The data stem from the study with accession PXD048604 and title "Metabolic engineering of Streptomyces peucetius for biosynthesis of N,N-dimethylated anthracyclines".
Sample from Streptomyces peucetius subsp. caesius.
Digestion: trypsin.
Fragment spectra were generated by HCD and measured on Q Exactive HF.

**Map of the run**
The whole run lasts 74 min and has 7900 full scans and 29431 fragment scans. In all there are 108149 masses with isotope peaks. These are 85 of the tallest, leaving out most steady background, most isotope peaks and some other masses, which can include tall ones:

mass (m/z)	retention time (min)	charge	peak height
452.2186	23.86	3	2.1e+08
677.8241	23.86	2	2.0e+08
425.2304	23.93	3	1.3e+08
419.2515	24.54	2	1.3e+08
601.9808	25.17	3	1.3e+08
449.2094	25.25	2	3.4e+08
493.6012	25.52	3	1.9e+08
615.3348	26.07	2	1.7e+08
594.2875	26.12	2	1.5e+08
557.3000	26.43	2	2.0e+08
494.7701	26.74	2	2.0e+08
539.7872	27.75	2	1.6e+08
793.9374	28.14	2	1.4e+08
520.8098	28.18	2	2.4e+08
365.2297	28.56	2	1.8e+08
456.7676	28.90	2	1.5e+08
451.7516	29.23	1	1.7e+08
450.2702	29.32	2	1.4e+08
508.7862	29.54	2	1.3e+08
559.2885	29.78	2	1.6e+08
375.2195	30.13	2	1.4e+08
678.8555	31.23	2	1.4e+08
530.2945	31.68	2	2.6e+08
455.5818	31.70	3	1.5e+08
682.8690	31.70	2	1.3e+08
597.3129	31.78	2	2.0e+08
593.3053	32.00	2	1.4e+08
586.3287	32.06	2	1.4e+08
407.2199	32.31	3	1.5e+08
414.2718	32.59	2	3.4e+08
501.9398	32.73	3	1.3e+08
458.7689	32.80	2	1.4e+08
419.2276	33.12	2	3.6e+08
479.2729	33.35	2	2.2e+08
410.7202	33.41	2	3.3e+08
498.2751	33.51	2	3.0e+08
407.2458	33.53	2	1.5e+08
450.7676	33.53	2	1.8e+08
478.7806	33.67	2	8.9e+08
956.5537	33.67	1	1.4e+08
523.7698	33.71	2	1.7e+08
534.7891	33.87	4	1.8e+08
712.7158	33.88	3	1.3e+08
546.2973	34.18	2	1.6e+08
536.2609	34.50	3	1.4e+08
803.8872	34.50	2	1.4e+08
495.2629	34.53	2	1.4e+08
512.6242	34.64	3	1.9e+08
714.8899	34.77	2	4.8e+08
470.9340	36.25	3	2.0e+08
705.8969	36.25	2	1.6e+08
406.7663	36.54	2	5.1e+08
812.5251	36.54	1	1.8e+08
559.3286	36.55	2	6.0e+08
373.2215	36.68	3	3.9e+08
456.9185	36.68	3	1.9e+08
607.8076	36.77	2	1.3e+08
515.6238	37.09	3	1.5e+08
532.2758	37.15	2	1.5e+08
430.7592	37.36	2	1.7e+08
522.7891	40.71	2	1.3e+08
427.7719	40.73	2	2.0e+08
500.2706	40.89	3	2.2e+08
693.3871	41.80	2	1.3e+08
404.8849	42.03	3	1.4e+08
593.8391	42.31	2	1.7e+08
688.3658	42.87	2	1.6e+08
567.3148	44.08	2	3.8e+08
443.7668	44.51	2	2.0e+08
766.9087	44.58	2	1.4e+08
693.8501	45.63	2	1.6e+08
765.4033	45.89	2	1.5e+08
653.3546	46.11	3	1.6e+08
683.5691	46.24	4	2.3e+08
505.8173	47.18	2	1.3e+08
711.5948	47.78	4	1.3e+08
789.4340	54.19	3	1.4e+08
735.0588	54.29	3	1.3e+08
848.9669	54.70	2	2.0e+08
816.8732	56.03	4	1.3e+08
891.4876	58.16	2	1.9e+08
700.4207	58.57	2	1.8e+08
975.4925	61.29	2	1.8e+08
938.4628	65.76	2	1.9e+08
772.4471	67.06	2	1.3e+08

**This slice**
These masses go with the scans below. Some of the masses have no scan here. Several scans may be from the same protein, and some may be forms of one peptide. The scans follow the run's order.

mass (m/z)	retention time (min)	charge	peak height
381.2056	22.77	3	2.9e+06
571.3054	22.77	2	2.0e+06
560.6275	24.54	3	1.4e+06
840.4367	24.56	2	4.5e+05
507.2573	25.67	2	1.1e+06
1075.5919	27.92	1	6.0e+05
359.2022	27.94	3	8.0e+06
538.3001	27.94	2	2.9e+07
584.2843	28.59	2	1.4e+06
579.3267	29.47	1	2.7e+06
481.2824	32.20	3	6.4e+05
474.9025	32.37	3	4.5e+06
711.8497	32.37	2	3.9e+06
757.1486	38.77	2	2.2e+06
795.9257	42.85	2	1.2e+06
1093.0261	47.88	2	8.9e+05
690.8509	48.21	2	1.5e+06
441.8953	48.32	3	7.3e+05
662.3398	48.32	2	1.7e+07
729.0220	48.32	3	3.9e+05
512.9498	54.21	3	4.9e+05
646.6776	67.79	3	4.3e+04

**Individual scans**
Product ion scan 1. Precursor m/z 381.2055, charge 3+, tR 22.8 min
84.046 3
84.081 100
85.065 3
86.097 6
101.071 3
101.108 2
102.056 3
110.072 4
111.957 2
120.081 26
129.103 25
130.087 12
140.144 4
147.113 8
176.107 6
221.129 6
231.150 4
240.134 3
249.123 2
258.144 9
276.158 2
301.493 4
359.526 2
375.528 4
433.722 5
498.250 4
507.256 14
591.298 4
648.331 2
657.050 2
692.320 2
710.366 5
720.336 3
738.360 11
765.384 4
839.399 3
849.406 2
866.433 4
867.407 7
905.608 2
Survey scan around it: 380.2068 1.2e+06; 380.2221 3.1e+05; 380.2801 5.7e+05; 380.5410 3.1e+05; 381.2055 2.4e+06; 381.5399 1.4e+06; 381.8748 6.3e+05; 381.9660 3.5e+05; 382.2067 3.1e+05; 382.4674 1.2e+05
Best match: KFTFRGEEK (99%)
Peak assignments:
84.046 3 immonium E-H2O
84.081 100 immonium K-NH3
85.065 3 n/a
86.097 6 n/a
101.071 3 n/a
101.108 2 a(1)
102.056 3 immonium E
110.072 4 n/a
111.957 2 n/a
120.081 26 immonium F
129.103 25 y(1)-H2O
130.087 12 y(1)-NH3
140.144 4 n/a
147.113 8 y(1)
176.107 6 n/a
221.129 6 n/a
231.150 4 n/a
240.134 3 n/a
249.123 2 n/a
258.144 9 y(2)-H2O
276.158 2 y(2)
301.493 4 n/a
359.526 2 n/a
375.528 4 precursor-NH3³⁺
433.722 5 b(7)²⁺
498.250 4 b(8)²⁺
507.256 14 y(8)²⁺
591.298 4 n/a
648.331 2 n/a
657.050 2 n/a
692.320 2 n/a
710.366 5 n/a
720.336 3 n/a
738.360 11 n/a
765.384 4 y(6)
839.399 3 n/a
849.406 2 y(7)-NH3
866.433 4 y(7)
867.407 7 n/a
905.608 2 n/a

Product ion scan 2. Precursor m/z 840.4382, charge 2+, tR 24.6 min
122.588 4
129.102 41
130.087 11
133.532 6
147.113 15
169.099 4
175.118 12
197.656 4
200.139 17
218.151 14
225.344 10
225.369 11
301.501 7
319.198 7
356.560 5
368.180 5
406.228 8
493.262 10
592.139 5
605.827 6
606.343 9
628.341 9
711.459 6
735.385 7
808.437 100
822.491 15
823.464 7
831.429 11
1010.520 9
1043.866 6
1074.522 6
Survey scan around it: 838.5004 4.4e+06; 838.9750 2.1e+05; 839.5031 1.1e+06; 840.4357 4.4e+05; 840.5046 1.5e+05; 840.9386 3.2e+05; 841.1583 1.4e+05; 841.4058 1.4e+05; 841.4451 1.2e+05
Best match: LKDRDM(+15.99)GIELSSTAK (99%)
Peak assignments:
122.588 4 n/a
129.102 41 y(1)-H2O
130.087 11 y(1)-NH3
133.532 6 n/a
147.113 15 y(1)
169.099 4 n/a
175.118 12 n/a
197.656 4 n/a
200.139 17 y(2)-H2O
218.151 14 y(2)
225.344 10 n/a
225.369 11 n/a
301.501 7 n/a
319.198 7 y(3)
356.560 5 n/a
368.180 5 n/a
406.228 8 y(4)
493.262 10 y(5)
592.139 5 n/a
605.827 6 n/a
606.343 9 y(6)
628.341 9 b(5)
711.459 6 n/a
735.385 7 y(7)
808.437 100 precursor-CH4SO²⁺
822.491 15 n/a
823.464 7 n/a
831.429 11 precursor-H2O²⁺
1010.520 9 b(9)-CH4SO
1043.866 6 n/a
1074.522 6 b(9)

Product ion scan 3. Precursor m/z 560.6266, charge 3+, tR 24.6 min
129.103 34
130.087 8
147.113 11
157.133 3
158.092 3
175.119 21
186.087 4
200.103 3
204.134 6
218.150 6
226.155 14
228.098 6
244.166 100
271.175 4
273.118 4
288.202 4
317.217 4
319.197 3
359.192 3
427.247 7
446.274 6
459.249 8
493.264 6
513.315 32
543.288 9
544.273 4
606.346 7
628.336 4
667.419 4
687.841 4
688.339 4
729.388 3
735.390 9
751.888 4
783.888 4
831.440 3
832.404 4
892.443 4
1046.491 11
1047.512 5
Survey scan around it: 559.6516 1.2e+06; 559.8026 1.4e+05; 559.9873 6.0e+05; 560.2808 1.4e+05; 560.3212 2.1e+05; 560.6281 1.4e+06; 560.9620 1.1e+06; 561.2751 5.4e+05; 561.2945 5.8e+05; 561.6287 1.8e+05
The same neutral mass as scan 2, in a different charge state and at about the same time. The peaks in common include that scan's b(5), y(1), y(2), y(3), y(5), y(6) and y(7).
Best match: LKDRDM(+15.99)GIELSSTAK (99%)
Peak assignments:
129.103 34 y(1)-H2O
130.087 8 y(1)-NH3
147.113 11 y(1)
157.133 3 n/a
158.092 3 n/a
175.119 21 n/a
186.087 4 n/a
200.103 3 n/a
204.134 6 n/a
218.150 6 y(2)
226.155 14 n/a
228.098 6 n/a
244.166 100 n/a
271.175 4 n/a
273.118 4 n/a
288.202 4 n/a
317.217 4 n/a
319.197 3 y(3)
359.192 3 y(7)-H2O²⁺
427.247 7 n/a
446.274 6 n/a
459.249 8 n/a
493.264 6 y(5)
513.315 32 b(4)
543.288 9 n/a
544.273 4 n/a
606.346 7 y(6)
628.336 4 b(5)
667.419 4 n/a
687.841 4 n/a
688.339 4 n/a
729.388 3 n/a
735.390 9 y(7)
751.888 4 n/a
783.888 4 y(14)²⁺
831.440 3 y(8)-NH3
832.404 4 b(7)
892.443 4 n/a
1046.491 11 n/a
1047.512 5 n/a

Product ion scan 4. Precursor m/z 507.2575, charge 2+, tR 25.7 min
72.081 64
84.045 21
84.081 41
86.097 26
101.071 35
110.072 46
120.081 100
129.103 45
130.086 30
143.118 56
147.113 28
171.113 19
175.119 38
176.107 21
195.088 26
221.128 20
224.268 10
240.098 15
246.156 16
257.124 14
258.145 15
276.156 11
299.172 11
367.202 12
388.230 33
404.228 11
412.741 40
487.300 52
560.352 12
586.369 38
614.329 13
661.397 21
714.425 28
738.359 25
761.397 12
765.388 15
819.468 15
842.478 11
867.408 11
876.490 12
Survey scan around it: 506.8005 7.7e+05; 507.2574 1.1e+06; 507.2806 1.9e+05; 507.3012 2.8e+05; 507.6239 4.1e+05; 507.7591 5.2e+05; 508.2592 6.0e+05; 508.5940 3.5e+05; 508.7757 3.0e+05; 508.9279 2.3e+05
Best match: FTFRGEEK (50%)
Peak assignments:
72.081 64 n/a
84.045 21 immonium E-H2O
84.081 41 immonium K-NH3
86.097 26 n/a
101.071 35 n/a
110.072 46 n/a
120.081 100 immonium F
129.103 45 y(1)-H2O
130.086 30 y(1)-NH3
143.118 56 n/a
147.113 28 y(1)
171.113 19 n/a
175.119 38 n/a
176.107 21 n/a
195.088 26 n/a
221.128 20 a(2)
224.268 10 n/a
240.098 15 n/a
246.156 16 n/a
257.124 14 n/a
258.145 15 y(2)-H2O
276.156 11 y(2)
299.172 11 n/a
367.202 12 n/a
388.230 33 n/a
404.228 11 n/a
412.741 40 n/a
487.300 52 n/a
560.352 12 n/a
586.369 38 n/a
614.329 13 n/a
661.397 21 n/a
714.425 28 n/a
738.359 25 b(6)
761.397 12 n/a
765.388 15 y(6)
819.468 15 n/a
842.478 11 n/a
867.408 11 b(7)
876.490 12 n/a

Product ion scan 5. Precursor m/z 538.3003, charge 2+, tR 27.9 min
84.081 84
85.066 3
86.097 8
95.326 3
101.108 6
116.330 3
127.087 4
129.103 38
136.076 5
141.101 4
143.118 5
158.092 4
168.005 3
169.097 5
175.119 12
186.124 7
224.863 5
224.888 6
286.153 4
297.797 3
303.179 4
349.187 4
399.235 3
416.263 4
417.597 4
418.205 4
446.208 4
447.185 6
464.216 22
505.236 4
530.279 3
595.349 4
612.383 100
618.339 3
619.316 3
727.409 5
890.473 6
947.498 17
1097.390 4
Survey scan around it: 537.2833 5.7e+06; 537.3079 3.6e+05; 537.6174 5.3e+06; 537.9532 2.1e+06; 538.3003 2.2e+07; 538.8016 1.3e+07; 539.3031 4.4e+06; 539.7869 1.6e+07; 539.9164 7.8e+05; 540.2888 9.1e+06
Best match: KGYDPVLGAR (99%)
Peak assignments:
84.081 84 immonium K-NH3
85.066 3 n/a
86.097 8 immonium L/I
95.326 3 n/a
101.108 6 a(1)
116.330 3 n/a
127.087 4 n/a
129.103 38 n/a
136.076 5 immonium Y
141.101 4 n/a
143.118 5 n/a
158.092 4 y(1)-NH3
168.005 3 n/a
169.097 5 b(2)-NH3
175.119 12 y(1)
186.124 7 b(2)
224.863 5 n/a
224.888 6 n/a
286.153 4 y(3)-NH3
297.797 3 n/a
303.179 4 y(3)
349.187 4 b(3)
399.235 3 y(4)-NH3
416.263 4 y(4)
417.597 4 n/a
418.205 4 n/a
446.208 4 b(4)-H2O
447.185 6 b(4)-NH3
464.216 22 b(4)
505.236 4 n/a
530.279 3 n/a
595.349 4 y(6)-NH3
612.383 100 y(6)
618.339 3 n/a
619.316 3 n/a
727.409 5 y(7)
890.473 6 y(8)
947.498 17 y(9)
1097.390 4 n/a

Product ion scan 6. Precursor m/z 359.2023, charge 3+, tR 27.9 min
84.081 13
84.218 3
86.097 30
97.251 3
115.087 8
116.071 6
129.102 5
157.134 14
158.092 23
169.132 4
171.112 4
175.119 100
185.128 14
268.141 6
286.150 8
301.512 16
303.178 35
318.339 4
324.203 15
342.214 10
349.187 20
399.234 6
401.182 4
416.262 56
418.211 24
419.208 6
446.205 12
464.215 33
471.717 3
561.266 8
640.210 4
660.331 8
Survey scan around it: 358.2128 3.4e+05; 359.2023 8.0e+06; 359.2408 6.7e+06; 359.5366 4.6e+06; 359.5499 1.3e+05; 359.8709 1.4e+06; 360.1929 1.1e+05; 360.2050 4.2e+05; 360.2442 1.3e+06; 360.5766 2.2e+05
Same neutral mass as scan 5, in a different charge state and at about the same time. The peaks in common include that scan's b(3), b(4), y(1), y(3) and y(4).
Best match: KGYDPVLGAR (99%)
Peak assignments:
84.081 13 immonium K-NH3
84.218 3 n/a
86.097 30 immonium L/I
97.251 3 n/a
115.087 8 n/a
116.071 6 n/a
129.102 5 n/a
157.134 14 n/a
158.092 23 y(1)-NH3
169.132 4 n/a
171.112 4 internal LG
175.119 100 y(1)
185.128 14 n/a
268.141 6 n/a
286.150 8 y(3)-NH3
301.512 16 n/a
303.178 35 y(3)
318.339 4 n/a
324.203 15 n/a
342.214 10 n/a
349.187 20 b(3)
399.234 6 y(4)-NH3
401.182 4 n/a
416.262 56 y(4)
418.211 24 n/a
419.208 6 n/a
446.205 12 b(4)-H2O
464.215 33 b(4)
471.717 3 n/a
561.266 8 b(5)
640.210 4 n/a
660.331 8 b(6)

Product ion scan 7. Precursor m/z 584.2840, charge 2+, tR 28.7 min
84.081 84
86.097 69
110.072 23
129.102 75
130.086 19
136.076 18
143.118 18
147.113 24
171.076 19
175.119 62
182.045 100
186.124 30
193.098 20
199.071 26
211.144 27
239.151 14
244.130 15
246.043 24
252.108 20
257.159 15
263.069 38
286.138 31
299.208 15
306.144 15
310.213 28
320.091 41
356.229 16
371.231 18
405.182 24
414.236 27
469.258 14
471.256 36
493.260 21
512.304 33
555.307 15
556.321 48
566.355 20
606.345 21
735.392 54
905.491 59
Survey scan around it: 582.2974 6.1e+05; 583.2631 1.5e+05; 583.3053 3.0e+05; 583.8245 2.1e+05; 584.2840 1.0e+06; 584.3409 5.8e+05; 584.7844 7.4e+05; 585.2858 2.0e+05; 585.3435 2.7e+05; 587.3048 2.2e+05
Against scan 3, this peptide measures about 512.30 Da lighter. Recurring here: that scan's y(1), y(5), y(6) and y(7). Shifted by that mass: scan 3's b(7) to 320.09 (b(3) here).
Best match: DM(+15.99)GIELSSTAK (99%)
Peak assignments:
84.081 84 immonium K-NH3
86.097 69 immonium L/I
110.072 23 n/a
129.102 75 y(1)-H2O
130.086 19 y(1)-NH3
136.076 18 n/a
143.118 18 n/a
147.113 24 y(1)
171.076 19 n/a
175.119 62 n/a
182.045 100 n/a
186.124 30 n/a
193.098 20 n/a
199.071 26 b(2)-CH4SO
211.144 27 n/a
239.151 14 n/a
244.130 15 n/a
246.043 24 n/a
252.108 20 n/a
257.159 15 n/a
263.069 38 b(2)
286.138 31 n/a
299.208 15 n/a
306.144 15 n/a
310.213 28 n/a
320.091 41 b(3)
356.229 16 n/a
371.231 18 n/a
405.182 24 n/a
414.236 27 n/a
469.258 14 n/a
471.256 36 n/a
493.260 21 y(5)
512.304 33 n/a
555.307 15 n/a
556.321 48 n/a
566.355 20 n/a
606.345 21 y(6)
735.392 54 y(7)
905.491 59 y(9)

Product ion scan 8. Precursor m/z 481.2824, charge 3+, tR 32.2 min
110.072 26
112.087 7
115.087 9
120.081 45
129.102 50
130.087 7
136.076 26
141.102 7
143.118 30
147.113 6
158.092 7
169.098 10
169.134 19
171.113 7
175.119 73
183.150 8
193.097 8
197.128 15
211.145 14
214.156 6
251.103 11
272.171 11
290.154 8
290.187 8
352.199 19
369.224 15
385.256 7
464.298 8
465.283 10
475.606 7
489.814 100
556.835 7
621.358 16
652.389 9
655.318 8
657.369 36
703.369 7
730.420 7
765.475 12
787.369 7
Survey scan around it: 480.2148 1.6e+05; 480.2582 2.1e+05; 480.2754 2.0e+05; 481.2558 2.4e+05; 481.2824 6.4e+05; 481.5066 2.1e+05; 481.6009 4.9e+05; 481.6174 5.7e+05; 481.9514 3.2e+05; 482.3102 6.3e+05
Best match: KGYDPVLGARPLR (90%)
Peak assignments:
110.072 26 n/a
112.087 7 immonium R-NH3
115.087 9 n/a
120.081 45 n/a
129.102 50 n/a
130.087 7 n/a
136.076 26 immonium Y
141.102 7 n/a
143.118 30 internal LG-CO
147.113 6 n/a
158.092 7 y(1)-NH3
169.098 10 b(2)-NH3
169.134 19 internal PV-CO
171.113 7 internal LG
175.119 73 y(1)
183.150 8 internal PL-CO
193.097 8 n/a
197.128 15 internal PV
211.145 14 internal PL
214.156 6 n/a
251.103 11 n/a
272.171 11 n/a
290.154 8 n/a
290.187 8 n/a
352.199 19 n/a
369.224 15 n/a
385.256 7 y(3)
464.298 8 n/a
465.283 10 n/a
475.606 7 precursor-NH3³⁺
489.814 100 y(9)²⁺
556.835 7 n/a
621.358 16 n/a
652.389 9 y(6)-NH3
655.318 8 n/a
657.369 36 y(12)²⁺
703.369 7 n/a
730.420 7 n/a
765.475 12 y(7)-NH3
787.369 7 n/a

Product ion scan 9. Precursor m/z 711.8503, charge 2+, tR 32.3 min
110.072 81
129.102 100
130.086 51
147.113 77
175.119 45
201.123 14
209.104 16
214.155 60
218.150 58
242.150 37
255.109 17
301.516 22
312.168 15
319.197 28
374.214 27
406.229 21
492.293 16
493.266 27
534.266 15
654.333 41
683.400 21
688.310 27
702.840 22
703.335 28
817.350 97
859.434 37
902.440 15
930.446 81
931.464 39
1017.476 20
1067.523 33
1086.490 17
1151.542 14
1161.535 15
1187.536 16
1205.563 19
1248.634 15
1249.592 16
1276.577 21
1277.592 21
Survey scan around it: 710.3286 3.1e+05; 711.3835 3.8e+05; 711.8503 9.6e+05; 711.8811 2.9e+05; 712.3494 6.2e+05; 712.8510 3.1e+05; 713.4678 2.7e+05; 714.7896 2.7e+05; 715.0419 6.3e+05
Compared with scan 3, the neutral mass is about 257.17 Da lighter. Shared peaks include scan 3's y(1), y(2), y(3) and y(5).
Best match: DRDMGIELSSTAK (99%)
Peak assignments:
110.072 81 n/a
129.102 100 y(1)-H2O
130.086 51 y(1)-NH3
147.113 77 y(1)
175.119 45 n/a
201.123 14 y(2)-NH3
209.104 16 n/a
214.155 60 n/a
218.150 58 y(2)
242.150 37 n/a
255.109 17 b(2)-NH3
301.516 22 n/a
312.168 15 n/a
319.197 28 y(3)
374.214 27 n/a
406.229 21 y(4)
492.293 16 n/a
493.266 27 y(5)
534.266 15 n/a
654.333 41 y(12)²⁺
683.400 21 n/a
688.310 27 b(6)
702.840 22 precursor-H2O²⁺
703.335 28 precursor-NH3²⁺
817.350 97 b(7)
859.434 37 n/a
902.440 15 a(8)
930.446 81 b(8)
931.464 39 n/a
1017.476 20 b(9)
1067.523 33 n/a
1086.490 17 b(10)-H2O
1151.542 14 y(11)
1161.535 15 n/a
1187.536 16 b(11)-H2O
1205.563 19 b(11)
1248.634 15 n/a
1249.592 16 n/a
1276.577 21 b(12)
1277.592 21 n/a

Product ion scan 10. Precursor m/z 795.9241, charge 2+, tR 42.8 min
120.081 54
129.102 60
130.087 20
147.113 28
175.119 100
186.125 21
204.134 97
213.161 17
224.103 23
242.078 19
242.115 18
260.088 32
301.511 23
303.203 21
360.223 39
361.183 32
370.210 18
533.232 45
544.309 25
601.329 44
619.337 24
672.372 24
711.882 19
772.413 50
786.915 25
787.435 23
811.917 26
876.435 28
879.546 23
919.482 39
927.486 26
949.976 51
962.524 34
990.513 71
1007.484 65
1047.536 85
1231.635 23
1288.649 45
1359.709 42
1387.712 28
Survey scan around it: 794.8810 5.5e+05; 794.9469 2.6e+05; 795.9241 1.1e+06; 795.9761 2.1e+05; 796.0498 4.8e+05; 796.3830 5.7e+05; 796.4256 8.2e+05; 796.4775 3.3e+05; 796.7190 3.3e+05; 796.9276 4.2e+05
Best match: (+57.02)-RPGGSFIFAGPSGVGK (40%)
Peak assignments:
120.081 54 immonium F
129.102 60 y(1)-H2O
130.087 20 y(1)-NH3
147.113 28 y(1)
175.119 100 n/a
186.125 21 y(2)-H2O
204.134 97 y(2)
213.161 17 n/a
224.103 23 internal GPS-H2O
242.078 19 n/a
242.115 18 internal GPS
260.088 32 n/a
301.511 23 n/a
303.203 21 y(3)
360.223 39 y(4)
361.183 32 n/a
370.210 18 n/a
533.232 45 n/a
544.309 25 y(6)
601.329 44 y(7)
619.337 24 n/a
672.372 24 y(8)
711.882 19 n/a
772.413 50 b(7)
786.915 25 precursor-H2O²⁺
787.435 23 n/a
811.917 26 n/a
876.435 28 n/a
879.546 23 n/a
919.482 39 b(8)
927.486 26 n/a
949.976 51 n/a
962.524 34 a(9)
990.513 71 b(9)
1007.484 65 n/a
1047.536 85 b(10)
1231.635 23 b(12)
1288.649 45 b(13)
1359.709 42 y(15)-H2O
1387.712 28 b(14)

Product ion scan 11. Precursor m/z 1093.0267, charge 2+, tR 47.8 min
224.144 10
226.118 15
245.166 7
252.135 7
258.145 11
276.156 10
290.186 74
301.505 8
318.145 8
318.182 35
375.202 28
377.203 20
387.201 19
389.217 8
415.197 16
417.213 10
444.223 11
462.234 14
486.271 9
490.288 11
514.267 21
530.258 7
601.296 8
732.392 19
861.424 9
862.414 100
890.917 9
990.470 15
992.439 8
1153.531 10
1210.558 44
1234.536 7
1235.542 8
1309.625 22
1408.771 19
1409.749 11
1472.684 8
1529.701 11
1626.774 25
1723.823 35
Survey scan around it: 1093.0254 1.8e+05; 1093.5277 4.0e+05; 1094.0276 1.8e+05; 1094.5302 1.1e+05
Best match: (+57.02)-LFGSPPGYVGYEEGGQLTEK (70%)
Peak assignments:
224.144 10 n/a
226.118 15 n/a
245.166 7 n/a
252.135 7 internal PPG
258.145 11 y(2)-H2O
276.156 10 y(2)
290.186 74 a(2)
301.505 8 n/a
318.145 8 internal PGY
318.182 35 b(2)
375.202 28 b(3)
377.203 20 y(3)
387.201 19 n/a
389.217 8 n/a
415.197 16 internal PPGY
417.213 10 internal PGYV
444.223 11 b(4)-H2O
462.234 14 b(4)
486.271 9 n/a
490.288 11 y(4)
514.267 21 internal PPGYV
530.258 7 n/a
601.296 8 n/a
732.392 19 y(7)
861.424 9 y(8)
862.414 100 y(16)²⁺
890.917 9 n/a
990.470 15 y(9)
992.439 8 n/a
1153.531 10 y(10)
1210.558 44 y(11)
1234.536 7 n/a
1235.542 8 n/a
1309.625 22 y(12)
1408.771 19 n/a
1409.749 11 n/a
1472.684 8 y(13)
1529.701 11 y(14)
1626.774 25 y(15)
1723.823 35 y(16)

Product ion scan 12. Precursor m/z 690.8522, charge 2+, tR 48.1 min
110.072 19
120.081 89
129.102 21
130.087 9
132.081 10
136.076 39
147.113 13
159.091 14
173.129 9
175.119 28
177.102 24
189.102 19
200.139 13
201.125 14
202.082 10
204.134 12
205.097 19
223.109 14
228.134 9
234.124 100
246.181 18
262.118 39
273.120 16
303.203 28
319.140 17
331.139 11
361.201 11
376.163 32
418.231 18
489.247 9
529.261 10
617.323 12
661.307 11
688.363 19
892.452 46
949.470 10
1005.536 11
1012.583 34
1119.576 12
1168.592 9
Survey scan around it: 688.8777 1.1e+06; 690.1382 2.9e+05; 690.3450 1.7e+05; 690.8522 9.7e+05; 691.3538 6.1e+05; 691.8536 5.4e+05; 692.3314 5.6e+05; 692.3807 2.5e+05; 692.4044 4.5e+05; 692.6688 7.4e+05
Best match: (+57.02)-GFNLGFAAQGDVK (65%)
Peak assignments:
110.072 19 n/a
120.081 89 immonium F
129.102 21 y(1)-H2O
130.087 9 y(1)-NH3
132.081 10 n/a
136.076 39 n/a
147.113 13 y(1)
159.091 14 n/a
173.129 9 n/a
175.119 28 n/a
177.102 24 internal GF-CO
189.102 19 n/a
200.139 13 internal NL-CO
201.125 14 n/a
202.082 10 n/a
204.134 12 n/a
205.097 19 internal GF
223.109 14 n/a
228.134 9 internal NL
234.124 100 a(2)
246.181 18 y(2)
262.118 39 b(2)
273.120 16 n/a
303.203 28 n/a
319.140 17 n/a
331.139 11 n/a
361.201 11 n/a
376.163 32 b(3)
418.231 18 y(4)
489.247 9 b(4)
529.261 10 y(5)-NH3
617.323 12 y(6)
661.307 11 n/a
688.363 19 y(7)
892.452 46 y(9)
949.470 10 n/a
1005.536 11 y(10)
1012.583 34 n/a
1119.576 12 y(11)
1168.592 9 n/a

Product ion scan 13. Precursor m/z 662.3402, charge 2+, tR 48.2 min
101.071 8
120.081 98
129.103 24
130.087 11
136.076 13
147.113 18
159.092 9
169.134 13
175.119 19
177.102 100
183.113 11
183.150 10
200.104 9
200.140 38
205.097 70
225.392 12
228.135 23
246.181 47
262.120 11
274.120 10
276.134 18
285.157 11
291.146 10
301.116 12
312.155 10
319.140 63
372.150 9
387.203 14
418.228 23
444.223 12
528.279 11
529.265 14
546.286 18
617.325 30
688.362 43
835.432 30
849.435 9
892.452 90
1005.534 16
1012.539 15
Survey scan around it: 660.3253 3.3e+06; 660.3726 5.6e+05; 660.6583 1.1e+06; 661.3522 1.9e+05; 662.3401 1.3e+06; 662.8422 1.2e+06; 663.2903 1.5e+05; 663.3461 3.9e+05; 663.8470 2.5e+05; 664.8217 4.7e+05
Best match: GFNLGFAAQGDVK (99%)
Peak assignments:
101.071 8 immonium Q
120.081 98 immonium F
129.103 24 y(1)-H2O
130.087 11 y(1)-NH3
136.076 13 n/a
147.113 18 y(1)
159.092 9 n/a
169.134 13 n/a
175.119 19 n/a
177.102 100 a(2)
183.113 11 n/a
183.150 10 n/a
200.104 9 internal AQ
200.140 38 internal NL-CO
205.097 70 b(2)
225.392 12 n/a
228.135 23 internal NL
246.181 47 y(2)
262.120 11 internal FN
274.120 10 n/a
276.134 18 internal GFA
285.157 11 internal NLG
291.146 10 a(3)
301.116 12 internal QGD
312.155 10 n/a
319.140 63 b(3)
372.150 9 internal AQGD
387.203 14 n/a
418.228 23 y(4)
444.223 12 n/a
528.279 11 y(5)-H2O
529.265 14 y(5)-NH3
546.286 18 y(5)
617.325 30 y(6)
688.362 43 y(7)
835.432 30 y(8)
849.435 9 n/a
892.452 90 y(9)
1005.534 16 y(10)
1012.539 15 n/a

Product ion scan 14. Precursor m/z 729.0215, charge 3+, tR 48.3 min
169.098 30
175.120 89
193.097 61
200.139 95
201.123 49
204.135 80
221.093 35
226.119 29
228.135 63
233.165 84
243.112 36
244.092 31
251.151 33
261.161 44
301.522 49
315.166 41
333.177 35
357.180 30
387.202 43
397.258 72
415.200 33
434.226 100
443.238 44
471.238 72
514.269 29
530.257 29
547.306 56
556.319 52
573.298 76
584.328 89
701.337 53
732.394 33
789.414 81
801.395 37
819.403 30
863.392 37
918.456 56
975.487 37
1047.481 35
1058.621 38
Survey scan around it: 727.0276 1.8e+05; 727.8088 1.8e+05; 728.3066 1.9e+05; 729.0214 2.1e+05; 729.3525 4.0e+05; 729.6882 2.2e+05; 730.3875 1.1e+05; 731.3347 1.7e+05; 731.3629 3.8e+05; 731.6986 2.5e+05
Best match: LFGSPPGYVGYEEGGQLTEK(+57.02) (60%); or LFGSPPGYVGYEEGGQLTE(+57.02)K (10%)
Too few site-determining ions to place the modification firmly.
Peak assignments (first sequence):
169.098 30 n/a
175.120 89 n/a
193.097 61 n/a
200.139 95 n/a
201.123 49 n/a
204.135 80 y(1)
221.093 35 n/a
226.119 29 n/a
228.135 63 n/a
233.165 84 a(2)
243.112 36 n/a
244.092 31 internal EGG
251.151 33 n/a
261.161 44 b(2)
301.522 49 n/a
315.166 41 y(2)-H2O
333.177 35 y(2)
357.180 30 n/a
387.202 43 b(4)-H2O
397.258 72 n/a
415.200 33 internal PPGY
434.226 100 y(3)
443.238 44 n/a
471.238 72 n/a
514.269 29 internal PPGYV
530.257 29 n/a
547.306 56 y(4)
556.319 52 n/a
573.298 76 n/a
584.328 89 n/a
701.337 53 n/a
732.394 33 y(6)
789.414 81 y(7)
801.395 37 b(8)-H2O
819.403 30 b(8)
863.392 37 n/a
918.456 56 b(9)
975.487 37 b(10)
1047.481 35 y(9)
1058.621 38 n/a

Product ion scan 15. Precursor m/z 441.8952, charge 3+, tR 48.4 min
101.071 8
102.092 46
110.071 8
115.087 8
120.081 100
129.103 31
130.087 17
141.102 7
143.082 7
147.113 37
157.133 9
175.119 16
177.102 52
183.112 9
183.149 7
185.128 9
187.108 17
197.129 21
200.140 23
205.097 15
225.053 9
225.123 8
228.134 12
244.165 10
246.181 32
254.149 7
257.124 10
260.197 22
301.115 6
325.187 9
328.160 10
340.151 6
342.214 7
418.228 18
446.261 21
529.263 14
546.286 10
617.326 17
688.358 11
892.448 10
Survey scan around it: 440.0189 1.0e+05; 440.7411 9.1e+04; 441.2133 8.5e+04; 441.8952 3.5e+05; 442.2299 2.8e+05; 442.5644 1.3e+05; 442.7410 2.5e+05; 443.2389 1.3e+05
Same neutral mass as scan 13, at another charge and at about the same time. Recurring here: that scan's b(2), y(1), y(2), y(4), y(5), y(6), y(7) and y(9).
Best match: GFNLGFAAQGDVK (99%)
Peak assignments:
101.071 8 immonium Q
102.092 46 n/a
110.071 8 n/a
115.087 8 internal AA-CO
120.081 100 immonium F
129.103 31 y(1)-H2O
130.087 17 y(1)-NH3
141.102 7 n/a
143.082 7 internal AA
147.113 37 y(1)
157.133 9 n/a
175.119 16 n/a
177.102 52 a(2)
183.112 9 n/a
183.149 7 n/a
185.128 9 n/a
187.108 17 n/a
197.129 21 n/a
200.140 23 internal NL-CO
205.097 15 b(2)
225.053 9 n/a
225.123 8 n/a
228.134 12 internal NL
244.165 10 n/a
246.181 32 y(2)
254.149 7 n/a
257.124 10 internal AQG
260.197 22 n/a
301.115 6 internal QGD
325.187 9 n/a
328.160 10 internal AAQG
340.151 6 n/a
342.214 7 n/a
418.228 18 y(4)
446.261 21 n/a
529.263 14 y(5)-NH3
546.286 10 y(5)
617.326 17 y(6)
688.358 11 y(7)
892.448 10 y(9)

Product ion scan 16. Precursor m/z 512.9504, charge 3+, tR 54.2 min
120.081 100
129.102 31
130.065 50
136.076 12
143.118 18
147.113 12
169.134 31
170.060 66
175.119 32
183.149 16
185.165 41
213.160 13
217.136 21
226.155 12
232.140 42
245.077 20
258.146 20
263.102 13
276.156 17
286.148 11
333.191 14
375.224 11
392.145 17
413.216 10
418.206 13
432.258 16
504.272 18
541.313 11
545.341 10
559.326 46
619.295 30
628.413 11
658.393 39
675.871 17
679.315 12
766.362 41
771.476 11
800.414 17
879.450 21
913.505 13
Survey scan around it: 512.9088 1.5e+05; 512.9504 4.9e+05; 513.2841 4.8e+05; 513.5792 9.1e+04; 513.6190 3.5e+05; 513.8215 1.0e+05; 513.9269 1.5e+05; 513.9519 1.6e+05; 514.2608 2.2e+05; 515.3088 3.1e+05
Best match: KPFSVVLFDEVEK (99%)
Peak assignments:
120.081 100 immonium F
129.102 31 y(1)-H2O
130.065 50 n/a
136.076 12 n/a
143.118 18 n/a
147.113 12 y(1)
169.134 31 n/a
170.060 66 n/a
175.119 32 n/a
183.149 16 n/a
185.165 41 internal VL-CO
213.160 13 internal VL
217.136 21 n/a
226.155 12 b(2)
232.140 42 n/a
245.077 20 internal DE
258.146 20 y(2)-H2O
263.102 13 internal FD
276.156 17 y(2)
286.148 11 n/a
333.191 14 n/a
375.224 11 y(3)
392.145 17 internal FDE
413.216 10 n/a
418.206 13 n/a
432.258 16 n/a
504.272 18 y(4)
541.313 11 b(5)-H2O
545.341 10 n/a
559.326 46 b(5)
619.295 30 y(5)
628.413 11 n/a
658.393 39 b(6)
675.871 17 n/a
679.315 12 n/a
766.362 41 y(6)
771.476 11 b(7)
800.414 17 n/a
879.450 21 y(7)
913.505 13 n/a

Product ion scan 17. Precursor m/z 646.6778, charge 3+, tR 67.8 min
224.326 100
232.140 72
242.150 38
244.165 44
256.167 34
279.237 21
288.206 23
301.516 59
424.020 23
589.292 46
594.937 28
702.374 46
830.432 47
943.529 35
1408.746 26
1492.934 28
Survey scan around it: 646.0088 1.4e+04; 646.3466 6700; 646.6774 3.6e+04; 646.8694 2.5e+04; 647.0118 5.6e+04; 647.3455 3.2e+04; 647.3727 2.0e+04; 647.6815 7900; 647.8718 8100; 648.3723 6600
Best match: AHPDIFNSLLQILEDGR (90%)
Peak assignments:
224.326 100 n/a
232.140 72 y(2)
242.150 38 n/a
244.165 44 n/a
256.167 34 n/a
279.237 21 n/a
288.206 23 n/a
301.516 59 n/a
424.020 23 n/a
589.292 46 y(5)
594.937 28 n/a
702.374 46 y(6)
830.432 47 y(7)
943.529 35 y(8)
1408.746 26 n/a
1492.934 28 n/a

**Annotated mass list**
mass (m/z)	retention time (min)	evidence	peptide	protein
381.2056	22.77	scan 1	KFTFRGEEK	ATP-dependent Clp protease ATP-binding subunit (A0ABY6ICN5)
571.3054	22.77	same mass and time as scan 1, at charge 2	KFTFRGEEK	ATP-dependent Clp protease ATP-binding subunit (A0ABY6ICN5)
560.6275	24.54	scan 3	LKDRDM(+15.99)GIELSSTAK	ATP-dependent Clp protease ATP-binding subunit (A0ABY6ICN5)
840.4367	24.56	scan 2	LKDRDM(+15.99)GIELSSTAK	ATP-dependent Clp protease ATP-binding subunit (A0ABY6ICN5)
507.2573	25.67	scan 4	FTFRGEEK (only a guess)	ATP-dependent Clp protease ATP-binding subunit (A0ABY6ICN5), if the peptide is right
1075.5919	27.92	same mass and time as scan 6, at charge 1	KGYDPVLGAR	ATP-dependent Clp protease ATP-binding subunit (A0ABY6ICN5)
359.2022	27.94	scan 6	KGYDPVLGAR	ATP-dependent Clp protease ATP-binding subunit (A0ABY6ICN5)
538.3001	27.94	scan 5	KGYDPVLGAR	ATP-dependent Clp protease ATP-binding subunit (A0ABY6ICN5)
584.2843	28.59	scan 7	DM(+15.99)GIELSSTAK	ATP-dependent Clp protease ATP-binding subunit (A0ABY6ICN5)
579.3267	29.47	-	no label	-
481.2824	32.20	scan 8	KGYDPVLGARPLR	ATP-dependent Clp protease ATP-binding subunit (A0ABY6ICN5)
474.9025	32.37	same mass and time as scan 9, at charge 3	DRDMGIELSSTAK	ATP-dependent Clp protease ATP-binding subunit (A0ABY6ICN5)
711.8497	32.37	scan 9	DRDMGIELSSTAK	ATP-dependent Clp protease ATP-binding subunit (A0ABY6ICN5)
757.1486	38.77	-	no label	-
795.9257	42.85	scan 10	(+57.02)-RPGGSFIFAGPSGVGK (only a guess)	ATP-dependent Clp protease ATP-binding subunit (A0ABY6ICN5), if the peptide is right
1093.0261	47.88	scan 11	(+57.02)-LFGSPPGYVGYEEGGQLTEK (uncertain)	ATP-dependent Clp protease ATP-binding subunit (A0ABY6ICN5), if the peptide is right
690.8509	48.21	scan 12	(+57.02)-GFNLGFAAQGDVK (uncertain)	ATP-dependent Clp protease ATP-binding subunit (A0ABY6ICN5), if the peptide is right
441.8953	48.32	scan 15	GFNLGFAAQGDVK	ATP-dependent Clp protease ATP-binding subunit (A0ABY6ICN5)
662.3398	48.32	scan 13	GFNLGFAAQGDVK	ATP-dependent Clp protease ATP-binding subunit (A0ABY6ICN5)
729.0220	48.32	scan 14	LFGSPPGYVGYEEGGQLTEK(+57.02) (uncertain)	ATP-dependent Clp protease ATP-binding subunit (A0ABY6ICN5), if the peptide is right
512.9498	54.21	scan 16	KPFSVVLFDEVEK	ATP-dependent Clp protease ATP-binding subunit (A0ABY6ICN5)
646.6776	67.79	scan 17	AHPDIFNSLLQILEDGR	ATP-dependent Clp protease ATP-binding subunit (A0ABY6ICN5)

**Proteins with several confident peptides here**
- Scans 1, 2, 3, 5, 6, 7, 8, 9, 13, 15, 16 and 17: 9 peptides of ATP-dependent Clp protease ATP-binding subunit (OGH68_20580, A0ABY6ICN5). These scans cover residues 613-642, 672-684, 739-753, 759-771 and 809-817 of its 841 residues. Scans 4, 10, 11, 12 and 14 may belong here too.